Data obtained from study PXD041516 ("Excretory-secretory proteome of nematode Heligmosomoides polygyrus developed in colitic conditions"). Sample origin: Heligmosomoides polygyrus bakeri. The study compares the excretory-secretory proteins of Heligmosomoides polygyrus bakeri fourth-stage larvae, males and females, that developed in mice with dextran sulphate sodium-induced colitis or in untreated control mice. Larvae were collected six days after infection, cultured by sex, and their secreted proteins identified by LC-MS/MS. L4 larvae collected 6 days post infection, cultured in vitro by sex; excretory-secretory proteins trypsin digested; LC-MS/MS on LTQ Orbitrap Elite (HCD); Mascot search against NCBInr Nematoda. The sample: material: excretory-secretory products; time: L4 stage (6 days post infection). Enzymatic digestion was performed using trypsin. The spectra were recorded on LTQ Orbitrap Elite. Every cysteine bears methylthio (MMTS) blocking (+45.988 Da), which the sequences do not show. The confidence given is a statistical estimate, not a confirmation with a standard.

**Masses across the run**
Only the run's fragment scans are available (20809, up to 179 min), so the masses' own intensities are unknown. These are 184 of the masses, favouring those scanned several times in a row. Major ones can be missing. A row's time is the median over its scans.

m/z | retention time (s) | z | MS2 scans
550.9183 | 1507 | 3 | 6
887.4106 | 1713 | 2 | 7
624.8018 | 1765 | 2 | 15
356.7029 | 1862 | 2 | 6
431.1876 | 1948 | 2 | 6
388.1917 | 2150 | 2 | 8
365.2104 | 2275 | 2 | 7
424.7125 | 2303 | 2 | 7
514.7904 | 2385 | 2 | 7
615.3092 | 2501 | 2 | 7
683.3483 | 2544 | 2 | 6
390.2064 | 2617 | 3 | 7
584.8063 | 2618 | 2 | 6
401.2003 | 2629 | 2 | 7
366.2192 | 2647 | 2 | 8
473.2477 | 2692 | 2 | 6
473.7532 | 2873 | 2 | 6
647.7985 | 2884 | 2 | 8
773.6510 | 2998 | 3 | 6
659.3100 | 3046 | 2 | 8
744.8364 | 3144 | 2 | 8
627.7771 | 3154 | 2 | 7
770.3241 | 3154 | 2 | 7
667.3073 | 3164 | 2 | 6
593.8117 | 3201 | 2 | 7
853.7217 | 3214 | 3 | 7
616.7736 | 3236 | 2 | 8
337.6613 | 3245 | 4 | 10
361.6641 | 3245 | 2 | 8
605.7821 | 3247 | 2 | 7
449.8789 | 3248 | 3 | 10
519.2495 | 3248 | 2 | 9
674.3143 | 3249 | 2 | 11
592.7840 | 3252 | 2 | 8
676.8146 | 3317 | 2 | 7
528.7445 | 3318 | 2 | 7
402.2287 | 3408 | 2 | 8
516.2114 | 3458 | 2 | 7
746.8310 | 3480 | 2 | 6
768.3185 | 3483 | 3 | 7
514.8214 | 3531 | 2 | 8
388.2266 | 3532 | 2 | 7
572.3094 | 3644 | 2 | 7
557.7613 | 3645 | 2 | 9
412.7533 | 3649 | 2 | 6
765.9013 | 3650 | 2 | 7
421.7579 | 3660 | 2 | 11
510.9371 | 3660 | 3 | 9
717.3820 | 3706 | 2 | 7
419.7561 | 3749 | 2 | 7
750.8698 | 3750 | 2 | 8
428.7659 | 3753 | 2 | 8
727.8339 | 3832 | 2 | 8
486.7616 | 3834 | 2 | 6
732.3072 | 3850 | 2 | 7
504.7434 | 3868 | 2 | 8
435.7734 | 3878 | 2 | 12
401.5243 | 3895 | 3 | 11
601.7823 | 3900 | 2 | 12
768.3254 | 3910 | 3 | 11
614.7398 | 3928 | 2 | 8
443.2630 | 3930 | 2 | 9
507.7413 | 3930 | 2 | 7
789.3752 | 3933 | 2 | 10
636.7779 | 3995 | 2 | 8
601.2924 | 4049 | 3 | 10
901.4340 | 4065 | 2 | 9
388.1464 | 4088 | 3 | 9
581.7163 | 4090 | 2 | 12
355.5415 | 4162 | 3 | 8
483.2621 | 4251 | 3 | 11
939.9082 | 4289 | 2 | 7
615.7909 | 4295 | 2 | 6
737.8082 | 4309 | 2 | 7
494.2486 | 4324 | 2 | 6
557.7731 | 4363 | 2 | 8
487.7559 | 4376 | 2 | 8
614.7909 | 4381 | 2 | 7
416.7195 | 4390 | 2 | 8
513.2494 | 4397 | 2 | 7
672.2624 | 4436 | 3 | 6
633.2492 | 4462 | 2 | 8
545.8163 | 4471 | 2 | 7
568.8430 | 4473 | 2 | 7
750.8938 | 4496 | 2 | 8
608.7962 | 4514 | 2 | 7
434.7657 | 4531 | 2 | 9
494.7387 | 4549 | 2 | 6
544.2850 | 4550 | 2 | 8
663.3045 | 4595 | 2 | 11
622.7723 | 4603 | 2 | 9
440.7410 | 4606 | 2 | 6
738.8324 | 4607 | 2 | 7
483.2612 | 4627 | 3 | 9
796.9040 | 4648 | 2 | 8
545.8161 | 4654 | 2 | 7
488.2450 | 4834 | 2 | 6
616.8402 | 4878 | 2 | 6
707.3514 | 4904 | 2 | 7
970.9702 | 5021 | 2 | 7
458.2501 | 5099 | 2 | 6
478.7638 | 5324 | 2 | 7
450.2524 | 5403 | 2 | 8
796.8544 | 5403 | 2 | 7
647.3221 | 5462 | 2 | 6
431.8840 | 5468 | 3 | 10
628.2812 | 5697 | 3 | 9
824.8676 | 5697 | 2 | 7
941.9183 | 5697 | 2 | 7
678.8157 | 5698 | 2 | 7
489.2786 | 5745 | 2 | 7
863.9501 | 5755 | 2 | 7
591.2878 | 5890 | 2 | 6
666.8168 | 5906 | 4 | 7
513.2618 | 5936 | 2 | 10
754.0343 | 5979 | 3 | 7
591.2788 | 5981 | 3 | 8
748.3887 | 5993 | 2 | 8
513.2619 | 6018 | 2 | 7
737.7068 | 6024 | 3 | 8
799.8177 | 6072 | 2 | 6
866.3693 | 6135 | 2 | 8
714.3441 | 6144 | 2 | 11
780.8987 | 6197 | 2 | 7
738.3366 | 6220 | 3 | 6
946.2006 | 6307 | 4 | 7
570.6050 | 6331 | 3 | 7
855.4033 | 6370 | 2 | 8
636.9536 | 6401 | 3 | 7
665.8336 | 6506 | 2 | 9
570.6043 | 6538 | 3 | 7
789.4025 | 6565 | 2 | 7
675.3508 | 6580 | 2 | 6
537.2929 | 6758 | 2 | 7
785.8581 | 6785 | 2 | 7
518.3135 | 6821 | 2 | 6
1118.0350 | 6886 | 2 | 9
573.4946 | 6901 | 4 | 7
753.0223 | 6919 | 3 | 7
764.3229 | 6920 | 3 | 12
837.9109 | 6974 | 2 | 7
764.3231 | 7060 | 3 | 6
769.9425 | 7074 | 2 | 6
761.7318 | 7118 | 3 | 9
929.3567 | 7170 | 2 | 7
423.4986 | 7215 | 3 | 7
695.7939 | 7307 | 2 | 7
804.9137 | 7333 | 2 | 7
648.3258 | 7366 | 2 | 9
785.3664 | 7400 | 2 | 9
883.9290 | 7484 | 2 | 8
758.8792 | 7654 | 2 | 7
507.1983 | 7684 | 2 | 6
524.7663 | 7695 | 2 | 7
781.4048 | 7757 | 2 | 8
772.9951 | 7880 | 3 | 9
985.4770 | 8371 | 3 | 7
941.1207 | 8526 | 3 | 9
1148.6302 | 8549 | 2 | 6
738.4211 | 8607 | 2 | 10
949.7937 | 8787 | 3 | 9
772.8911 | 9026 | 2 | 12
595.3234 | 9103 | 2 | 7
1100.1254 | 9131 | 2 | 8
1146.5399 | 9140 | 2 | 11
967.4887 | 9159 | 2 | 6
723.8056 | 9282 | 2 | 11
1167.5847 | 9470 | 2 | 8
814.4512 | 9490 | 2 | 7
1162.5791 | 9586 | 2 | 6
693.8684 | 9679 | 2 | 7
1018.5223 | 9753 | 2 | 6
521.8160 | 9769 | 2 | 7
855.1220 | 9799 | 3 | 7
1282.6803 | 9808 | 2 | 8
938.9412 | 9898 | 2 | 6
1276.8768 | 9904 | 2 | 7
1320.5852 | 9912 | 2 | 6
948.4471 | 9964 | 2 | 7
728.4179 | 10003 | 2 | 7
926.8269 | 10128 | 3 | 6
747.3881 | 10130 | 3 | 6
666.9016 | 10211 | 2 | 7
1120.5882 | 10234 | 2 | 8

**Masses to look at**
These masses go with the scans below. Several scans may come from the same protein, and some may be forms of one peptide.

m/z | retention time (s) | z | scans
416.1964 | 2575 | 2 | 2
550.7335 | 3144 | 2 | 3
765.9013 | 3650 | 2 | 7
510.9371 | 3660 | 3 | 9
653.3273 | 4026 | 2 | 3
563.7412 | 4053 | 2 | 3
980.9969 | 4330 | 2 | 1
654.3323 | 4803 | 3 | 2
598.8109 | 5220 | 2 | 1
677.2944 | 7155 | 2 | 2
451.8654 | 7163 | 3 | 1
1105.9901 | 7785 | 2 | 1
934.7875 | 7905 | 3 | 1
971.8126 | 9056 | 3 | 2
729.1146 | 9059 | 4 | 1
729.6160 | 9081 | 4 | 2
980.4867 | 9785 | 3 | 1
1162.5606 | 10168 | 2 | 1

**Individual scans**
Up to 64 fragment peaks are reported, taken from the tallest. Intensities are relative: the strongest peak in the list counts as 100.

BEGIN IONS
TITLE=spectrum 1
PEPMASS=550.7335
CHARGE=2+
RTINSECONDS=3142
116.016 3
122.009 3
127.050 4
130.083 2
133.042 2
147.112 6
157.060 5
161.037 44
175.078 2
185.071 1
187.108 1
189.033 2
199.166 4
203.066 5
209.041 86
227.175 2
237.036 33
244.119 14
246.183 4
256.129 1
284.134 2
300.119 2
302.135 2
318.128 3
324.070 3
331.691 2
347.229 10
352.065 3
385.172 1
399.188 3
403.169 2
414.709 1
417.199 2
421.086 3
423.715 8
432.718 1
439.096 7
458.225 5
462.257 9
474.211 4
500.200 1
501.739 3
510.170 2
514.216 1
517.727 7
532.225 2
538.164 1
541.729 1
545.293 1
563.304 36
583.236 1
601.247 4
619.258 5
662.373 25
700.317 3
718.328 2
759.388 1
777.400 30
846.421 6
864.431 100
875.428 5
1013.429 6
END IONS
Assigned peaks:
ion	m/z
y8	864.431
a2	209.041
y5	563.304
b2	237.036
y7	777.400
y6	662.373
y3	347.229
y4	462.257
y8-H2O++	423.715
b4	439.096
y8-H2O	846.421
y1	147.112
y9	1013.429
internal SD	203.066
y2	246.183
b4-H2O	421.086
b3	324.070
internal CSD	352.065
internal TDT	318.128
internal SDV	302.135
a5	510.170
internal TDT-H2O	300.119
internal VTDT	417.199
y6++	331.691
y7-H2O	759.388
precursor-H2O++	541.729
y5-H2O	545.293
y8++	432.718
b5	538.164
Matches: {"SCSDVTDTVK": 0.99}
Protein: Piwi domain-containing protein (HPBE_LOCUS10154, A0A183FQV4)

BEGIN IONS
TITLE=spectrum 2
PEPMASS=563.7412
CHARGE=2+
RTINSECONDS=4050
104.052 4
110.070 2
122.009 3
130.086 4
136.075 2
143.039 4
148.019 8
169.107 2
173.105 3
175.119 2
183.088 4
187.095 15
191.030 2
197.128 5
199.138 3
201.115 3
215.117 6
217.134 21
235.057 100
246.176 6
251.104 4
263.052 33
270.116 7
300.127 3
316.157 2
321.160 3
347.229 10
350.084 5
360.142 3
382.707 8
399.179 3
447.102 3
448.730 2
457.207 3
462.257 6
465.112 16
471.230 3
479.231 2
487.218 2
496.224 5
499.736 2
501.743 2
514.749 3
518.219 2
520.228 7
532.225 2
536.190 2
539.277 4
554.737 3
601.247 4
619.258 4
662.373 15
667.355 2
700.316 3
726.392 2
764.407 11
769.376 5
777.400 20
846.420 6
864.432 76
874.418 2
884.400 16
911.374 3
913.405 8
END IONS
Against scan 1, this peptide measures about 26.02 Da heavier. The peaks in common include scan 1's y3, y4, y6, y7 and y8. Shifted by that mass: that scan's b2 to 263.052, b3 to 350.084, b4 to 465.112.
Assigned peaks:
ion	m/z
a2	235.057
y8	864.432
b2	263.052
y7	777.400
b4	465.112
y6	662.373
y3	347.229
y4	462.257
y8-H2O	846.420
b3	350.084
y1-NH3	130.086
b4-H2O	447.102
precursor-H2O++	554.737
Matches: {"(+26.02)-SCSDVTDTVK": 0.90}
Protein: Piwi domain-containing protein (HPBE_LOCUS10154, A0A183FQV4)

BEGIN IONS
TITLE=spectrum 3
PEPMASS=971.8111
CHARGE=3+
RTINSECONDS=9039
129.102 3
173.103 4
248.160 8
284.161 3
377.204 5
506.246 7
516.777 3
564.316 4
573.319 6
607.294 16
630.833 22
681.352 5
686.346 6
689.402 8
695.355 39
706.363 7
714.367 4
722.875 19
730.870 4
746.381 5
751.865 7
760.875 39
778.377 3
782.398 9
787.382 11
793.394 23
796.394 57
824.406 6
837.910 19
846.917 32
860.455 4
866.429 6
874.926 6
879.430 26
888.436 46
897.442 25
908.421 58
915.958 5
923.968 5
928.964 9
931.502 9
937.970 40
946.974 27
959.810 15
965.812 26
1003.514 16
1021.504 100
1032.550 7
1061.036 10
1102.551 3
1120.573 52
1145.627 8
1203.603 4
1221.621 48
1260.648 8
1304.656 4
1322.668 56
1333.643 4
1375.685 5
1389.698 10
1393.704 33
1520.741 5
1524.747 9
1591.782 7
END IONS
Assigned peaks:
ion	m/z
y9	1021.504
y8	908.421
b15++	796.394
y12	1322.668
y10	1120.573
y11	1221.621
b17-H2O++	888.436
b18-H2O++	937.970
b13++	695.355
b14++	760.875
y13	1393.704
b16++	846.917
b18++	946.974
precursor-H2O+++	965.812
b17++	897.442
y7	793.394
b12++	630.833
b16-H2O++	837.910
y5	607.294
b19++	1003.514
b15-H2O++	787.382
b20++	1061.036
b13	1389.698
y14	1524.747
b9	931.502
b12	1260.648
y2	248.160
b6	689.402
b11	1145.627
b10	1032.550
b15	1591.782
b14-H2O++	751.865
y6	706.363
y4	506.246
b13-H2O++	686.346
b11++	573.319
y3	377.204
b14	1520.741
y13-H2O	1375.685
b8	860.455
y11-H2O	1203.603
y12-H2O	1304.656
b25++	1333.643
b11-H2O++	564.316
b10++	516.777
b2++	129.102
Matches: {"KKGEFVGNATLDEMATTVLDSVTEETK": 0.90}
Protein: Piwi domain-containing protein (HPBE_LOCUS10154, A0A183FQV4)

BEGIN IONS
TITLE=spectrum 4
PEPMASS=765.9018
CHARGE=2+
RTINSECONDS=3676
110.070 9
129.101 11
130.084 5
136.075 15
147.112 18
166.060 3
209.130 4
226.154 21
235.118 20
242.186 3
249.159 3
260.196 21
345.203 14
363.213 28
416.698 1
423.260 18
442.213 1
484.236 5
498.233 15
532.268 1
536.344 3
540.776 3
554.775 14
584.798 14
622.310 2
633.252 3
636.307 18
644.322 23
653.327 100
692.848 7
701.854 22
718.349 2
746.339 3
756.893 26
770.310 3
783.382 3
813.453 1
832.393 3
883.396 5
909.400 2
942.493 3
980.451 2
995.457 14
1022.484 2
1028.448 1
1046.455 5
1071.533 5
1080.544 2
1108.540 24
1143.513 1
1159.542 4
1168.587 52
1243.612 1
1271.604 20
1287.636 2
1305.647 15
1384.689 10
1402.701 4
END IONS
Assigned peaks:
ion	m/z
y10++	653.327
y9	1168.587
b3	363.213
precursor-H2O++	756.893
b9	1108.540
y10-H2O++	644.322
y11++	701.854
b2	226.154
y2	260.196
b10	1271.604
internal PH	235.118
y1	147.112
y3	423.260
b10++	636.307
Imm-Y	136.075
y10	1305.647
b8++	498.233
b3-H2O	345.203
b9++	554.775
y9++	584.798
b8	995.457
y1-H2O	129.101
b11	1384.689
Imm-H	110.070
b11++	692.848
y1-NH3	130.084
y8	1071.533
y11	1402.701
b2-NH3	209.130
b7	832.393
internal PEENYI	746.339
y4	536.344
internal PEENY	633.252
y2-H2O	242.186
y7	942.493
a9	1080.544
y10-H2O	1287.636
b6	718.349
y6	813.453
a10	1243.612
b7++	416.698
Matches: {"KPHPEENYIYLK": 0.99}
Protein: Piwi domain-containing protein (HPBE_LOCUS10154, A0A183FQV4)

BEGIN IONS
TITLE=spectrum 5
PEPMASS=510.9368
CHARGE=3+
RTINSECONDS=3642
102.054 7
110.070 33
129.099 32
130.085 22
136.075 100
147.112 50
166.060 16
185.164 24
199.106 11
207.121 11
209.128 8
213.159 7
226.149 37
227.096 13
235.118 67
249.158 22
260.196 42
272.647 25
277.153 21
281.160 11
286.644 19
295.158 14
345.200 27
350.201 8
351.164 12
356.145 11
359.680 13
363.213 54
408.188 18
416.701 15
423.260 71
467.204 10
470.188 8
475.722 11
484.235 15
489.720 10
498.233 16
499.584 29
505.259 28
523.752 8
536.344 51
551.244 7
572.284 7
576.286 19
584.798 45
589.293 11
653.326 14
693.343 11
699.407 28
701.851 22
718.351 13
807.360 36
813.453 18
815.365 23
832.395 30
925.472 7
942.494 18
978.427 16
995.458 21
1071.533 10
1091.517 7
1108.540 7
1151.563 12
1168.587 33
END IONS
Same neutral mass as scan 4, at another charge. The peaks in common include that scan's y4, y6, y7, y8, y9, y9++, y10++ and y11++.
Assigned peaks:
ion	m/z
Imm-Y	136.075
y3	423.260
internal PH	235.118
b3	363.213
y4	536.344
y1	147.112
y9++	584.798
y2	260.196
y9	1168.587
Imm-H	110.070
b7	832.395
precursor-NH3+++	505.259
y5	699.407
b3-H2O	345.200
b7-NH3	815.365
y1-NH3	130.085
y11++	701.851
internal YI-CO	249.158
b8	995.458
internal YI	277.153
y9-NH3++	576.286
b5-NH3++	286.644
y6	813.453
b7-NH3++	408.188
y7	942.494
b8-NH3	978.427
b8++	498.233
b7++	416.701
b5++	295.158
y10++	653.326
b6++	359.680
b6	718.351
y9-NH3	1151.563
b6-NH3++	351.164
y11-NH3++	693.343
internal PEE	356.145
y8	1071.533
b8-NH3++	489.720
b2-NH3	209.128
internal PEEN	470.188
b9	1108.540
Imm-E	102.054
b5-NH3	572.284
b9-NH3	1091.517
y7-NH3	925.472
Matches: {"KPHPEENYIYLK": 0.99}
Protein: Piwi domain-containing protein (HPBE_LOCUS10154, A0A183FQV4)

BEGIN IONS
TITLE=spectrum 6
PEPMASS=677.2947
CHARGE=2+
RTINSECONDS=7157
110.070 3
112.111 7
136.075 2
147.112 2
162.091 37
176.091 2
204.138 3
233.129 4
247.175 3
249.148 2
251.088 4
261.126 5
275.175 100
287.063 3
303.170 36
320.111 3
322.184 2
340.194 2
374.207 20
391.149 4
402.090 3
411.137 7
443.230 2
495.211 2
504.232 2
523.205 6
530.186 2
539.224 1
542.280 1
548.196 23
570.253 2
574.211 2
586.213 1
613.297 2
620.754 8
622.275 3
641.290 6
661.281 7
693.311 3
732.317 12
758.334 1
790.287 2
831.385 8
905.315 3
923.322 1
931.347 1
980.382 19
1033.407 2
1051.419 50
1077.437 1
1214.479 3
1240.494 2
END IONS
Assigned peaks:
ion	m/z
a2	275.175
y9	1051.419
b2	303.170
y4	548.196
b3	374.207
y8	980.382
y6	732.317
y7	831.385
y5	661.281
a1	112.111
y3	411.137
b4	523.205
internal ACVA	391.149
Imm-H	110.070
b5	622.275
b6	693.311
internal HC	287.063
internal ACV	320.111
y10	1214.479
internal HCD	402.090
y4-H2O	530.186
Imm-Y	136.075
y9-H2O	1033.407
y1	147.112
a4	495.211
Matches: {"(+26.02)-IYACVAIHCDK": 0.35}
Protein: Piwi domain-containing protein (HPBE_LOCUS10154, A0A183FQV4), if the peptide is right

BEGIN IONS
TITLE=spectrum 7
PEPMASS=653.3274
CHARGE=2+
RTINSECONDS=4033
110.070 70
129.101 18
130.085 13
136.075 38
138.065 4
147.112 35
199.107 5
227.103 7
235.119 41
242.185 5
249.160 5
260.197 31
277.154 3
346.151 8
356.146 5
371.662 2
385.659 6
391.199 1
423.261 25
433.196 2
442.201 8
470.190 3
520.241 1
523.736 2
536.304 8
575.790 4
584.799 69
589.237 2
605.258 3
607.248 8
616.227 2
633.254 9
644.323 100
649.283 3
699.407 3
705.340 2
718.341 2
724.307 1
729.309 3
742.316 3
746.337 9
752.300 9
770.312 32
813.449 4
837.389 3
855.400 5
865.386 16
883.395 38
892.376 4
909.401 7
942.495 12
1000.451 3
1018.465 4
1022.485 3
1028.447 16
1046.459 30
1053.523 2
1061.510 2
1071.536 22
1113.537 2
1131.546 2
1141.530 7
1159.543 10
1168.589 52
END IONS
Relative to scan 5, the neutral mass is about 225.15 Da lighter. The peaks in common include that scan's y2, y3, y5, y6, y7, y8, y9 and y9++. Moved by the same mass, divided by the ion's charge: that scan's b7 to 607.248 (b5 here), b8 to 770.312 (b6 here), b8++ to 385.659 (b6++ here), b9 to 883.395 (b7 here).
Assigned peaks:
ion	m/z
precursor-H2O++	644.323
Imm-H	110.070
y9++	584.799
y9	1168.589
b2	235.119
Imm-Y	136.075
b7	883.395
y1	147.112
b6	770.312
y2	260.197
b8	1046.459
y3	423.261
y8	1071.536
y1-H2O	129.101
b8-H2O	1028.447
b7-H2O	865.386
y1-NH3	130.085
y7	942.495
b9	1159.543
internal PEENY	633.254
internal PEENYI	746.337
b6-H2O	752.300
b5	607.248
b3-H2O	346.151
b7++	442.201
b9-H2O	1141.530
internal PE	227.103
b6++	385.659
a7	855.400
internal YI-CO	249.160
internal PE-CO	199.107
internal PEE	356.146
y2-H2O	242.185
a8	1018.465
y6	813.449
y9-H2O++	575.790
internal YI	277.154
internal PEEN	470.190
y5	699.407
a6	742.316
b7-H2O++	433.196
a9	1131.546
y8-H2O	1053.523
b5-H2O	589.237
b8++	523.736
internal NYI	391.199
internal ENYI	520.241
Matches: {"HPEENYIYLK": 0.99}
Protein: Piwi domain-containing protein (HPBE_LOCUS10154, A0A183FQV4)

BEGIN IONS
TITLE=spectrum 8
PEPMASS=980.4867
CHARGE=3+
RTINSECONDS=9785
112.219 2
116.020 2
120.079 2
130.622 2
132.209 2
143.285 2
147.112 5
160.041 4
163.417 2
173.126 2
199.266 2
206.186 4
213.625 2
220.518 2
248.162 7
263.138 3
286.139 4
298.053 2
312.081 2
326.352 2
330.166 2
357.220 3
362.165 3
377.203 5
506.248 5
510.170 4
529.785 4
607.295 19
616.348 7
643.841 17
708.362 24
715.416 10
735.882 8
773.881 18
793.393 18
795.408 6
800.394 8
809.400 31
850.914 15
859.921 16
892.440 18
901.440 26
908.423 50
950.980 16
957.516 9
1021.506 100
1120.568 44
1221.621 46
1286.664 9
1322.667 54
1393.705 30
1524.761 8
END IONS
Against scan 3, the neutral mass is about 26.03 Da heavier. Shared peaks include scan 3's y5, y7, y8, y9, y10, y11, y12 and y13. Shifted by that mass, divided by the ion's charge: scan 3's b6 to 715.416, b9 to 957.516, b10++ to 529.785, b12 to 1286.664, b12++ to 643.841.
Assigned peaks:
ion	m/z
y9	1021.506
y12	1322.667
y8	908.423
y11	1221.621
y10	1120.568
b15++	809.400
y13	1393.705
b17-H2O++	901.440
b13++	708.362
y5	607.295
b14++	773.881
y7	793.393
b12++	643.841
b18-H2O++	950.980
b16++	859.921
b16-H2O++	850.914
b6	715.416
b9	957.516
b12	1286.664
b15-H2O++	800.394
y2	248.162
b5	616.348
y4	506.248
y3	377.203
y1	147.112
b10++	529.785
Imm-F	120.079
internal TLD	330.166
Matches: {"(+26.02)-KKGEFVGNATLDEMATTVLDSVTEETK": 0.85}
Protein: Piwi domain-containing protein (HPBE_LOCUS10154, A0A183FQV4)

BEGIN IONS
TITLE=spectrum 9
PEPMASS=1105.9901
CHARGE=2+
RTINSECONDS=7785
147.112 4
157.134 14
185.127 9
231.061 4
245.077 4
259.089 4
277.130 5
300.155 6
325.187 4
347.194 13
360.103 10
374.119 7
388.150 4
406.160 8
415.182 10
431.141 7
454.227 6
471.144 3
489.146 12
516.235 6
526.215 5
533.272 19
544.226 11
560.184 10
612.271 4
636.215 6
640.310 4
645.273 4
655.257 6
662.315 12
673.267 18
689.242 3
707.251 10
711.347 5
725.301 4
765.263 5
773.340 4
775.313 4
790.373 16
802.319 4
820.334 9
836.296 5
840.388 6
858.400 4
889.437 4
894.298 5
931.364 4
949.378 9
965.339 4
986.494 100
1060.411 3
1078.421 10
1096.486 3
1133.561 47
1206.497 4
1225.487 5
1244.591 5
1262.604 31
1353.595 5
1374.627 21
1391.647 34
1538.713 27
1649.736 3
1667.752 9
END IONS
Assigned peaks:
ion	m/z
y8	986.494
y9	1133.561
y11	1391.647
y10	1262.604
y12	1538.713
y11-NH3	1374.627
y4	533.272
b6	673.267
y6	790.373
a2	157.134
y3	347.194
y5	662.315
internal DDEE	489.146
b5	544.226
b4	415.182
b9	1078.421
internal DDE	360.103
y13	1667.752
b2	185.127
b8	949.378
b7	820.334
internal EEF	406.160
internal DEE	374.119
internal PVQE	454.227
b6-H2O	655.257
b3	300.155
y10-H2O	1244.591
b5-H2O	526.215
internal PVQEWA	711.347
b10	1225.487
internal PVQ	325.187
internal DD	231.061
y6-NH3	773.340
y7	889.437
b7-H2O	802.319
internal DE	245.077
a6	645.273
y1	147.112
internal EEF-H2O	388.150
internal PVQEW	640.310
b8-H2O	931.364
y13-H2O	1649.736
b9-H2O	1060.411
Matches: {"AIDDEEFEEFPVQEWAEK": 0.99}
Protein: 26S proteasome complex subunit dss-1 (HPBE_LOCUS6853, A0A183FIU3)

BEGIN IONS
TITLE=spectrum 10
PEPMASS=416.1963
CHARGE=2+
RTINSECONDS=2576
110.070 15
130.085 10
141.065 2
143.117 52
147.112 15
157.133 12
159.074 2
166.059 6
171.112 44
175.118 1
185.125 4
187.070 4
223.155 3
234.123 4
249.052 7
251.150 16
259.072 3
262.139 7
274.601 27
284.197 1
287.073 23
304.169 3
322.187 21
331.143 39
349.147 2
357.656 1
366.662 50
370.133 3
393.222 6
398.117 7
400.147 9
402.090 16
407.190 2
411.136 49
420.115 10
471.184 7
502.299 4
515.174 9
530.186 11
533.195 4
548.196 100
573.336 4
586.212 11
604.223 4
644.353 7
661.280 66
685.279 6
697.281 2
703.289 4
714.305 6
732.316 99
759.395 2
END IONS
Assigned peaks:
ion	m/z
y4	548.196
y6	732.316
y5	661.280
a2	143.117
y6++	366.662
y3	411.136
b2	171.112
y5++	331.143
y4++	274.601
internal AIH	322.187
internal HCD	402.090
internal IH	251.150
Imm-H	110.070
y1	147.112
y4-H2O	530.186
y1-NH3	130.085
internal IHCD	515.174
internal IHC	400.147
internal AIHC	471.184
y2	262.139
y6-H2O	714.305
b6	685.279
internal IH-CO	223.155
precursor-H2O++	407.190
y6-H2O++	357.656
b3	284.197
Matches: {"VAIHCDK": 0.99}
Protein: Piwi domain-containing protein (HPBE_LOCUS10154, A0A183FQV4)

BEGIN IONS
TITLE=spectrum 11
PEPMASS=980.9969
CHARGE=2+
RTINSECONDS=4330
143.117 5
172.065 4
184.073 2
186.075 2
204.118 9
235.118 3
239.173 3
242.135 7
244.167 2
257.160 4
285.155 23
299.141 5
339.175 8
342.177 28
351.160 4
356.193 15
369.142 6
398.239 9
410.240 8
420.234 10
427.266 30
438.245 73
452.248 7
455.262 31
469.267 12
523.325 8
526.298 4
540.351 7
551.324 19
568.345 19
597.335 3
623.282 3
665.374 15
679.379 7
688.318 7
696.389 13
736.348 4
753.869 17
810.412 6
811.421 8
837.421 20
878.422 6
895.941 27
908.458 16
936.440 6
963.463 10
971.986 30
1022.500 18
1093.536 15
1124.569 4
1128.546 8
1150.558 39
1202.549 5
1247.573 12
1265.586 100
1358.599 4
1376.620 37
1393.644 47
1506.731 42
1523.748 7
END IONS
Assigned peaks:
ion	m/z
y13	1265.586
y4	438.245
y14	1393.644
y15	1506.731
y12	1150.558
y14-NH3	1376.620
b5	455.262
precursor-H2O++	971.986
a5	427.266
b4	342.177
y18++	895.941
b3	285.155
y8	837.421
b6	568.345
y5	551.324
y10	1022.500
y15++	753.869
y9	908.458
y6	665.374
y11	1093.536
y13-H2O	1247.573
y4-H2O	420.234
internal NGLL	398.239
y14-H2O++	688.318
a6	540.351
b16	1523.748
b7-NH3	679.379
y16++	810.412
a2	143.117
b12	1124.569
a3	257.160
internal PH	235.118
Matches: {"AVNGLLQN(+0.98)GANAGDNLPHGK": 0.99}
Protein: SCP domain-containing protein (HPBE_LOCUS11707, A0A183FU71)

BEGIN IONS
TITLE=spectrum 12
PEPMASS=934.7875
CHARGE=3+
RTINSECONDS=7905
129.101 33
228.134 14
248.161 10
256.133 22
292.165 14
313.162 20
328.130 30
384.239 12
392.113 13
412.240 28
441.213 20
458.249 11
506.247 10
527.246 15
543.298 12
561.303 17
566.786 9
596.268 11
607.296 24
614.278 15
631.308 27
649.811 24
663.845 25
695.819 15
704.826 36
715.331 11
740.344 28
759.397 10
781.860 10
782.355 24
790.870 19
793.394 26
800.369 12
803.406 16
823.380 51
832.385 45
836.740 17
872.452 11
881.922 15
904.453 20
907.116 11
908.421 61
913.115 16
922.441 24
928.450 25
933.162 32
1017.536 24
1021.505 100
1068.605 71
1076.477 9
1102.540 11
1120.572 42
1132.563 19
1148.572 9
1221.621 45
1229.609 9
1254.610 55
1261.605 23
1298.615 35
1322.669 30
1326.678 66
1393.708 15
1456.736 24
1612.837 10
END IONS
Assigned peaks:
ion	m/z
y9	1021.505
y8	908.421
y11	1221.621
b16-H2O++	832.385
y10	1120.572
b13++	704.826
y1-H2O	129.101
y12	1322.669
b14++	740.344
b12++	631.308
y7	793.394
precursor-H2O+++	928.450
y5	607.296
b10	1017.536
b15-NH3++	782.355
b12	1261.605
b9	904.453
b15++	790.870
b11	1132.563
b5	561.303
precursor-CH4SO+++	913.115
b8	803.406
b17-H2O++	881.922
b13-H2O++	695.819
y13	1393.708
internal DEM(+15.99)	392.113
b5-H2O	543.298
b15-H2O++	781.860
y4	506.247
y2	248.161
b11++	566.786
Matches: {"KGEFVGNATLDEM(+15.99)ATTVLDSVTEETK isolated at M+1": 0.99}
Protein: Piwi domain-containing protein (HPBE_LOCUS10154, A0A183FQV4)

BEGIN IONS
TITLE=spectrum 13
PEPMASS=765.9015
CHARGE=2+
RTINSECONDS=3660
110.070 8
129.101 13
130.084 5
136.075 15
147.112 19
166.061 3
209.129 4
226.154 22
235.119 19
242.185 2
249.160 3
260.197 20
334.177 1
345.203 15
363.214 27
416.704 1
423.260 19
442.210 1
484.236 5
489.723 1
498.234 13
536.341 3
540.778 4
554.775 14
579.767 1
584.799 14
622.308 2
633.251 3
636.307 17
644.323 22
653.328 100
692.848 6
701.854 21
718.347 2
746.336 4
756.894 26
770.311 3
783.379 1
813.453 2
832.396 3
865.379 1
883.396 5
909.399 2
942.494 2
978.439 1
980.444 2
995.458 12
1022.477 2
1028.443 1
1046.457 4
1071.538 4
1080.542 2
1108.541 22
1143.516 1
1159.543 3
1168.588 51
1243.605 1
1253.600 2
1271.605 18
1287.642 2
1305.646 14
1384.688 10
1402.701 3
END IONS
The same neutral mass as scan 5, at another charge and at about the same time. Recurring here: that scan's y4, y6, y7, y8, y9, y9++, y10++ and y11++.
Assigned peaks:
ion	m/z
y10++	653.328
y9	1168.588
b3	363.214
precursor-H2O++	756.894
y10-H2O++	644.323
b9	1108.541
b2	226.154
y11++	701.854
y2	260.197
internal PH	235.119
y3	423.260
y1	147.112
b10	1271.605
b10++	636.307
b3-H2O	345.203
Imm-Y	136.075
y9++	584.799
y10	1305.646
b9++	554.775
b8++	498.234
y1-H2O	129.101
b8	995.458
b11	1384.688
Imm-H	110.070
b11++	692.848
y1-NH3	130.084
y8	1071.538
internal PEENYI	746.336
b2-NH3	209.129
y11	1402.701
y4	536.341
b7	832.396
internal PEENY	633.251
a9	1080.542
y2-H2O	242.185
y7	942.494
y10-H2O	1287.642
y6	813.453
b6	718.347
b10-H2O	1253.600
a10	1243.605
b7++	416.704
b8-NH3	978.439
b8-NH3++	489.723
Matches: {"KPHPEENYIYLK": 0.99}
Protein: Piwi domain-containing protein (HPBE_LOCUS10154, A0A183FQV4)

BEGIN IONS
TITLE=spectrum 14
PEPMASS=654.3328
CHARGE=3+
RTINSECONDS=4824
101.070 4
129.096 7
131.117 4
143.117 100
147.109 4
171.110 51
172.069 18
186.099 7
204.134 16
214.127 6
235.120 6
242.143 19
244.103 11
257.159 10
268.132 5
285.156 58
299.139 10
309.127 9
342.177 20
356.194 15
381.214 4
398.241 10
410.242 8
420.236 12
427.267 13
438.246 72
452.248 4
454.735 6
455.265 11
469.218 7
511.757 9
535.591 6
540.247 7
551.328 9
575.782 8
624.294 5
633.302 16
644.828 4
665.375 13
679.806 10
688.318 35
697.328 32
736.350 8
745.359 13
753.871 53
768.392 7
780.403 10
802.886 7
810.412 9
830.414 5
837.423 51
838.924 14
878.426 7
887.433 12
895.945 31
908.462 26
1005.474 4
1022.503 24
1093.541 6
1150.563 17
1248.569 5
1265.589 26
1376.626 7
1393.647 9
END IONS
Same neutral mass as scan 11, at another charge, but 8 min later. Recurring here: scan 11's y10, y11, y12, y13, y14, y15++, y16++ and y18++.
Assigned peaks:
ion	m/z
a2	143.117
y4	438.246
b3	285.156
y15++	753.871
y8	837.423
y14-H2O++	688.318
y14++	697.328
y18++	895.945
y9	908.462
y13	1265.589
y10	1022.503
b4	342.177
y12	1150.563
y2	204.134
y13++	633.302
y17++	838.924
y6	665.375
y15-NH3++	745.359
a5	427.267
y18-NH3++	887.433
y4-H2O	420.236
b5	455.265
a3	257.159
y7	780.403
internal NGLL	398.241
y5	551.328
y10++	511.757
y14	1393.647
y16++	810.412
y12++	575.782
y14-NH3	1376.626
y9++	454.735
y11	1093.541
internal PH	235.120
y13-H2O++	624.294
y13-NH3	1248.569
b3-NH3	268.132
y17-NH3++	830.414
y10-NH3	1005.474
Imm-Q	101.070
Matches: {"AVNGLLQN(+0.98)GANAGDNLPHGK": 0.99}
Protein: SCP domain-containing protein (HPBE_LOCUS11707, A0A183FU71)

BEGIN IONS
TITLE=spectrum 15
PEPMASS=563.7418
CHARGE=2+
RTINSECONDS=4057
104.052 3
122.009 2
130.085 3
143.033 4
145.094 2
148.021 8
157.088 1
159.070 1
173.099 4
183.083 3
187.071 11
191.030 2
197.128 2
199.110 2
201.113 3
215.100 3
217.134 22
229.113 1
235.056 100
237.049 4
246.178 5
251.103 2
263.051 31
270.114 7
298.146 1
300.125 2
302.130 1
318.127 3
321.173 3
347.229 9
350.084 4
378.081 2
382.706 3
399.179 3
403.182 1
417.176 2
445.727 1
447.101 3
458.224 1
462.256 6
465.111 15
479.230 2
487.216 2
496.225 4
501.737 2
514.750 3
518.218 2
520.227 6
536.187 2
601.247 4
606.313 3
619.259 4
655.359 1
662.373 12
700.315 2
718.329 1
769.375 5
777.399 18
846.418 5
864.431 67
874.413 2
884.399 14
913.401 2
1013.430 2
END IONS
Same precursor as scan 2 and at about the same time. Shared peaks include scan 2's b2, b3, b4, y3, y4, y6, y7 and y8.
Assigned peaks:
ion	m/z
a2	235.056
y8	864.431
b2	263.051
y7	777.399
b4	465.111
y6	662.373
y3	347.229
y4	462.256
y2	246.178
y8-H2O	846.418
b3	350.084
y1-NH3	130.085
internal TDT	318.127
b4-H2O	447.101
y9	1013.430
internal SDVT	403.182
Matches: {"(+26.02)-SCSDVTDTVK": 0.85}
Protein: Piwi domain-containing protein (HPBE_LOCUS10154, A0A183FQV4)

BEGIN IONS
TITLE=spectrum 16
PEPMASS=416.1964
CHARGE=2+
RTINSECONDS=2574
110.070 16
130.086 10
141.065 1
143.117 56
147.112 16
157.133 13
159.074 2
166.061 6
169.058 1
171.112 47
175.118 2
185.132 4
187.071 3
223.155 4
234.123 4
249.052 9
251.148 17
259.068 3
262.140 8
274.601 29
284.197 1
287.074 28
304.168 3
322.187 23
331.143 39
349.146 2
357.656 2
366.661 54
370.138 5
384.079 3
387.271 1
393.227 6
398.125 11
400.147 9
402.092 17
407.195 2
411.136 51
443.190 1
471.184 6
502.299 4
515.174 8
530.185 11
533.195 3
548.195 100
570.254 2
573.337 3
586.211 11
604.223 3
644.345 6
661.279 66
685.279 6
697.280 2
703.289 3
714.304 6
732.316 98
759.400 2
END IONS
Same precursor as scan 10 and at about the same time. Recurring here: that scan's y2, y3, y4, y4++, y5, y5++, y6 and y6++.
Assigned peaks:
ion	m/z
y4	548.195
y6	732.316
y5	661.279
a2	143.117
y6++	366.661
y3	411.136
b2	171.112
y5++	331.143
y4++	274.601
internal AIH	322.187
internal IH	251.148
internal HCD	402.092
Imm-H	110.070
y1	147.112
y4-H2O	530.185
y1-NH3	130.086
internal IHC	400.147
internal IHCD	515.174
y2	262.140
internal AIHC	471.184
y6-H2O	714.304
b6	685.279
internal IH-CO	223.155
precursor-H2O++	407.195
y6-H2O++	357.656
b5	570.254
b3	284.197
Matches: {"VAIHCDK": 0.99}
Protein: Piwi domain-containing protein (HPBE_LOCUS10154, A0A183FQV4)

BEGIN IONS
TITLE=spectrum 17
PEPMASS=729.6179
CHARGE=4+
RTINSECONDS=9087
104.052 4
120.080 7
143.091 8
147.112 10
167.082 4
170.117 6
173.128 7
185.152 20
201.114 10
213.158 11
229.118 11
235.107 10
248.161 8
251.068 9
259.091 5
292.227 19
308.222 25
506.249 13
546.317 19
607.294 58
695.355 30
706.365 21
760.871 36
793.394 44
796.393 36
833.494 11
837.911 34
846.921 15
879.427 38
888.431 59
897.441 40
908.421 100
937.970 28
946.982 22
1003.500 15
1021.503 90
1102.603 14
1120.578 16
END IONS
Assigned peaks:
ion	m/z
y8	908.421
y9	1021.503
b17-H2O++	888.431
y5	607.294
y7	793.394
b17++	897.441
b14++	760.871
b15++	796.393
b16-H2O++	837.911
b13++	695.355
b18-H2O++	937.970
b18++	946.982
y6	706.365
y10	1120.578
b19++	1003.500
b16++	846.921
y4	506.249
internal VL	213.158
internal LD	229.118
y1	147.112
y2	248.161
Imm-F	120.080
internal EE	259.091
Imm-M	104.052
Matches: {"KKGEFVGNATLDEMATTVLDSVTEETK isolated at M+2": 0.99}
Protein: Piwi domain-containing protein (HPBE_LOCUS10154, A0A183FQV4)

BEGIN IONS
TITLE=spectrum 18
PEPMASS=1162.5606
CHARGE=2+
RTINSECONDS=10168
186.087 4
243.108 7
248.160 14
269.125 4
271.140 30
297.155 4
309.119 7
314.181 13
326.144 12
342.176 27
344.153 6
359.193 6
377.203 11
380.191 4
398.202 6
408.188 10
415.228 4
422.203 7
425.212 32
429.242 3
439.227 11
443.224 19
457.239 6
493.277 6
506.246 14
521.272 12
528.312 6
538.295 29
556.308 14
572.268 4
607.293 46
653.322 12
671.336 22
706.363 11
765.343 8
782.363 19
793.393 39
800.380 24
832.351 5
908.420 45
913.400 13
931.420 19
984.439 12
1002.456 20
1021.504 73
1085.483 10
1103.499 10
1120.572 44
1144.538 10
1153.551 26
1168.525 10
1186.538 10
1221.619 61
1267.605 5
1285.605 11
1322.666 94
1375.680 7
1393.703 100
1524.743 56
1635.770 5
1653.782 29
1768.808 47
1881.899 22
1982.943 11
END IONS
Compared with scan 3, this peptide measures about 589.30 Da lighter. The peaks in common include scan 3's y7, y8, y9, y10, y11, y12, y13 and y14. Shifted by that mass: that scan's b12 to 671.336 (b7 here), b13 to 800.380 (b8 here), b14 to 931.420 (b9 here), b15 to 1002.456 (b10 here).
Assigned peaks:
ion	m/z
y13	1393.703
y12	1322.666
y9	1021.504
y11	1221.619
y14	1524.743
y16	1768.808
y5	607.293
y8	908.420
y10	1120.572
y7	793.393
b5-H2O	425.212
b3	271.140
b6-H2O	538.295
y15	1653.782
b4	342.176
precursor-H2O++	1153.551
b8	800.380
y17	1881.899
b7	671.336
b10	1002.456
b9	931.420
b5	443.224
b8-H2O	782.363
y2	248.160
y4	506.246
b6	556.308
b9-H2O	913.400
a4	314.181
b10-H2O	984.439
b7-H2O	653.322
b13-H2O	1285.605
y18	1982.943
y3	377.203
y6	706.363
b11	1103.499
b12-H2O	1186.538
b11-H2O	1085.483
internal GNA	243.108
y3-H2O	359.193
internal GNAT	344.153
a6	528.312
y15-H2O	1635.770
a5	415.228
internal NA	186.087
Matches: {"VGNATLDEMATTVLDSVTEETK": 0.99}
Protein: Piwi domain-containing protein (HPBE_LOCUS10154, A0A183FQV4)

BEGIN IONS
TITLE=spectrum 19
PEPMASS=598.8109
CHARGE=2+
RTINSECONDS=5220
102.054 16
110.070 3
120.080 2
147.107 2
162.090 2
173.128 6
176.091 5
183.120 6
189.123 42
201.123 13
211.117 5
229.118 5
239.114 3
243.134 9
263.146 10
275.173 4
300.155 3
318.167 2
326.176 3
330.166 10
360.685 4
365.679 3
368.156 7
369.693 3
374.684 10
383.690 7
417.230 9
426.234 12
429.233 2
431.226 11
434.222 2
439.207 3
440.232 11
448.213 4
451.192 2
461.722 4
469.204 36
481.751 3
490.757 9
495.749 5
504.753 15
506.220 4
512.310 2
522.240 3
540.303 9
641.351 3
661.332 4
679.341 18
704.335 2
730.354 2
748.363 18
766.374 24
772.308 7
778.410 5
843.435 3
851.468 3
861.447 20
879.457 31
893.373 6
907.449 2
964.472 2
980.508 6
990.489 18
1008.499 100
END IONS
Assigned peaks:
ion	m/z
b9	1008.499
y2	189.123
b4	469.204
b8	879.457
b7	766.374
b8-H2O	861.447
b9-H2O	990.489
b6	679.341
b7-H2O	748.363
Imm-E	102.054
b9++	504.753
internal IS	201.123
b8-H2O++	431.226
b8++	440.232
b7-H2O++	374.684
internal SLE	330.166
internal PISLE	540.303
internal LE	243.134
b7++	383.690
b3	368.156
internal IS-CO	173.128
a9	980.508
b9-H2O++	495.749
internal EV	229.118
b6-H2O	661.332
internal HT	239.114
y3-H2O	300.155
Imm-H	110.070
a8	851.468
y3	318.167
internal SLEV	429.233
b4-H2O	451.192
Matches: {"TEHTPISLEVA": 0.99}
Protein: Piwi domain-containing protein (HPBE_LOCUS10154, A0A183FQV4)

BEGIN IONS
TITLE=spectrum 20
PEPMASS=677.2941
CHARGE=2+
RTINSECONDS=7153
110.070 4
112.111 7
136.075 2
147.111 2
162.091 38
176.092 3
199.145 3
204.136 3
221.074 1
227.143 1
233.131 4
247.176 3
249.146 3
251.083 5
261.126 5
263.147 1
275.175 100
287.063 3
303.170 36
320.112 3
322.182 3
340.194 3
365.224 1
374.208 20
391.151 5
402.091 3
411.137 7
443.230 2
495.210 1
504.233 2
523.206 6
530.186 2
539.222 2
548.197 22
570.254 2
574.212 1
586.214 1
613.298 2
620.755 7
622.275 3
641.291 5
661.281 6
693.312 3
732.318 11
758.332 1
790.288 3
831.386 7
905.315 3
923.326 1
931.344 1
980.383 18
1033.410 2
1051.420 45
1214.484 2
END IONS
Relative to scan 16, the neutral mass is about 522.20 Da heavier. The peaks in common include that scan's y1, y3, y4, y5 and y6. Moved by the same mass: that scan's b2 to 693.312 (b6 here).
Assigned peaks:
ion	m/z
a2	275.175
y9	1051.420
b2	303.170
y4	548.197
b3	374.208
y8	980.383
y6	732.318
y7	831.386
a1	112.111
y3	411.137
y5	661.281
b4	523.206
Imm-H	110.070
b5	622.275
internal HC	287.063
internal ACV	320.112
b6	693.312
internal HCD	402.091
y4-H2O	530.186
Imm-Y	136.075
y10	1214.484
y1	147.111
y9-H2O	1033.410
a4	495.210
Matches: {"(+26.02)-IYACVAIHCDK": 0.80}
Protein: Piwi domain-containing protein (HPBE_LOCUS10154, A0A183FQV4), if the peptide is right

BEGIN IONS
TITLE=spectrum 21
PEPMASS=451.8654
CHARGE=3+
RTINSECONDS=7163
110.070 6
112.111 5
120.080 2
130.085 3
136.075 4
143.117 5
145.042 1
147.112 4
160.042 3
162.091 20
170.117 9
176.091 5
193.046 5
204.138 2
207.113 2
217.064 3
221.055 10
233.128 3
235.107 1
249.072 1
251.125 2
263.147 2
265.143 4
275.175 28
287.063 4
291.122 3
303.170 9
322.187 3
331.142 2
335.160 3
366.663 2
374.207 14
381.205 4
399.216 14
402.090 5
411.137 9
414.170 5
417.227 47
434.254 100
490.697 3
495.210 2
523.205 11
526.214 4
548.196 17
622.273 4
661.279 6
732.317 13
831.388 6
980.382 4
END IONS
Against scan 16, this peptide measures about 522.20 Da heavier. The peaks in common include scan 16's y1, y3, y4, y5, y5++, y6 and y6++.
Assigned peaks:
ion	m/z
a2	275.175
y4	548.196
b3	374.207
y6	732.317
b4	523.205
y3	411.137
b2	303.170
Imm-H	110.070
y5	661.279
y7	831.388
a1	112.111
internal HCD	402.090
y1	147.112
y8	980.382
b5	622.273
Imm-Y	136.075
y9++	526.214
y8++	490.697
internal AIH	322.187
y1-NH3	130.085
y6++	366.663
a4	495.210
y5++	331.142
Matches: {"(+26.02)-IYACVAIHCDK": 0.90}
Protein: Piwi domain-containing protein (HPBE_LOCUS10154, A0A183FQV4)

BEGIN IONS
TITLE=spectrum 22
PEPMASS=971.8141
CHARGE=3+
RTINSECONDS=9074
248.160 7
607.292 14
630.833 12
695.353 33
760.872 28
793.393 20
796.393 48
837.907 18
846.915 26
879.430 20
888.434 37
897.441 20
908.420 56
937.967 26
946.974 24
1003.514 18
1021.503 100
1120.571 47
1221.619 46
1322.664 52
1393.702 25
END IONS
Same precursor as scan 3. Recurring here: that scan's y5, y7, y8, y9, y10, y11, y12 and y13.
Assigned peaks:
ion	m/z
y9	1021.503
y8	908.420
y12	1322.664
b15++	796.393
y10	1120.571
y11	1221.619
b17-H2O++	888.434
b13++	695.353
b14++	760.872
b16++	846.915
b18-H2O++	937.967
y13	1393.702
b18++	946.974
b17++	897.441
y7	793.393
b16-H2O++	837.907
b19++	1003.514
y5	607.292
b12++	630.833
y2	248.160
Matches: {"KKGEFVGNATLDEMATTVLDSVTEETK": 0.90}
Protein: Piwi domain-containing protein (HPBE_LOCUS10154, A0A183FQV4)

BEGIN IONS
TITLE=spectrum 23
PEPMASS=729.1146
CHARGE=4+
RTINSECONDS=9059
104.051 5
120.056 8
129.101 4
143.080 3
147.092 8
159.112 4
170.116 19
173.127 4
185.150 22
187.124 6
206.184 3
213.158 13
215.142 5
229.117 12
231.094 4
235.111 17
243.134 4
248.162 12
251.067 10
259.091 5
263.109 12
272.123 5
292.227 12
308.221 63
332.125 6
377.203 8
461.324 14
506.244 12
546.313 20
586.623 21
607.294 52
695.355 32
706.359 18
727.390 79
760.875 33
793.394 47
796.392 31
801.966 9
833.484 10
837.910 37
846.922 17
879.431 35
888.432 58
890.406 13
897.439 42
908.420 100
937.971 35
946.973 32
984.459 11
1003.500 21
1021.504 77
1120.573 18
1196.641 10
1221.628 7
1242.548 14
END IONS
The same neutral mass as scan 22, in a different charge state and at about the same time. Shared peaks include scan 22's b18++, y2, y5, y7, y8, y9, y10 and y11.
Assigned peaks:
ion	m/z
y8	908.420
y9	1021.504
b17-H2O++	888.432
y5	607.294
y7	793.394
b17++	897.439
b16-H2O++	837.910
b18-H2O++	937.971
b14++	760.875
b13++	695.355
b18++	946.973
b15++	796.392
y6	706.359
y10	1120.573
b16++	846.922
y8-H2O	890.406
internal VL	213.158
y2	248.162
y4	506.244
internal LD	229.117
y3	377.203
y11	1221.628
internal EMA	332.125
internal EE	259.091
Imm-M	104.051
b2++	129.101
Matches: {"KKGEFVGNATLDEMATTVLDSVTEETK": 0.99}
Protein: Piwi domain-containing protein (HPBE_LOCUS10154, A0A183FQV4)

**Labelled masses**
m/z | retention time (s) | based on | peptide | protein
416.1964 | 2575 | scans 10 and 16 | VAIHCDK | Piwi domain-containing protein (A0A183FQV4)
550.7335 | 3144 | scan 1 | SCSDVTDTVK | Piwi domain-containing protein (A0A183FQV4)
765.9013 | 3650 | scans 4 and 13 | KPHPEENYIYLK | Piwi domain-containing protein (A0A183FQV4)
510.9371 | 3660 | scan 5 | KPHPEENYIYLK | Piwi domain-containing protein (A0A183FQV4)
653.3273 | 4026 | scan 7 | HPEENYIYLK | Piwi domain-containing protein (A0A183FQV4)
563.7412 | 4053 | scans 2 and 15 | (+26.02)-SCSDVTDTVK | Piwi domain-containing protein (A0A183FQV4)
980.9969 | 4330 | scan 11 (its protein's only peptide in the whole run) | AVNGLLQN(+0.98)GANAGDNLPHGK | SCP domain-containing protein (A0A183FU71) (rests on one peptide)
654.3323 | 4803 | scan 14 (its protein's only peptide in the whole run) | AVNGLLQN(+0.98)GANAGDNLPHGK | SCP domain-containing protein (A0A183FU71) (rests on one peptide)
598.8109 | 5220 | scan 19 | TEHTPISLEVA | Piwi domain-containing protein (A0A183FQV4)
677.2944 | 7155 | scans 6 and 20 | (+26.02)-IYACVAIHCDK (uncertain) | Piwi domain-containing protein (A0A183FQV4), if the peptide is right
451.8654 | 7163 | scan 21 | (+26.02)-IYACVAIHCDK | Piwi domain-containing protein (A0A183FQV4)
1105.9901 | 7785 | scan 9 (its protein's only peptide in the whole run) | AIDDEEFEEFPVQEWAEK | 26S proteasome complex subunit dss-1 (A0A183FIU3) (rests on one peptide)
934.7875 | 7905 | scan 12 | KGEFVGNATLDEM(+15.99)ATTVLDSVTEETK isolated at M+1 | Piwi domain-containing protein (A0A183FQV4)
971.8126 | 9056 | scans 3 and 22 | KKGEFVGNATLDEMATTVLDSVTEETK | Piwi domain-containing protein (A0A183FQV4)
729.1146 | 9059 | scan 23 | KKGEFVGNATLDEMATTVLDSVTEETK | Piwi domain-containing protein (A0A183FQV4)
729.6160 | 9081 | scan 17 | KKGEFVGNATLDEMATTVLDSVTEETK isolated at M+2 | Piwi domain-containing protein (A0A183FQV4)
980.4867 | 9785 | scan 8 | (+26.02)-KKGEFVGNATLDEMATTVLDSVTEETK | Piwi domain-containing protein (A0A183FQV4)
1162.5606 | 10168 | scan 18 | VGNATLDEMATTVLDSVTEETK | Piwi domain-containing protein (A0A183FQV4)

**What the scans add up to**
- Scans 1, 2, 3, 4, 5, 7, 8, 10, 12, 13, 15, 16, 17, 18, 19, 21, 22 and 23: 9 peptides of Piwi domain-containing protein (HPBE_LOCUS10154, A0A183FQV4). These scans cover residues 19-28, 61-99 and 110-131 of its 135 residues. Scans 6 and 20 may belong here too.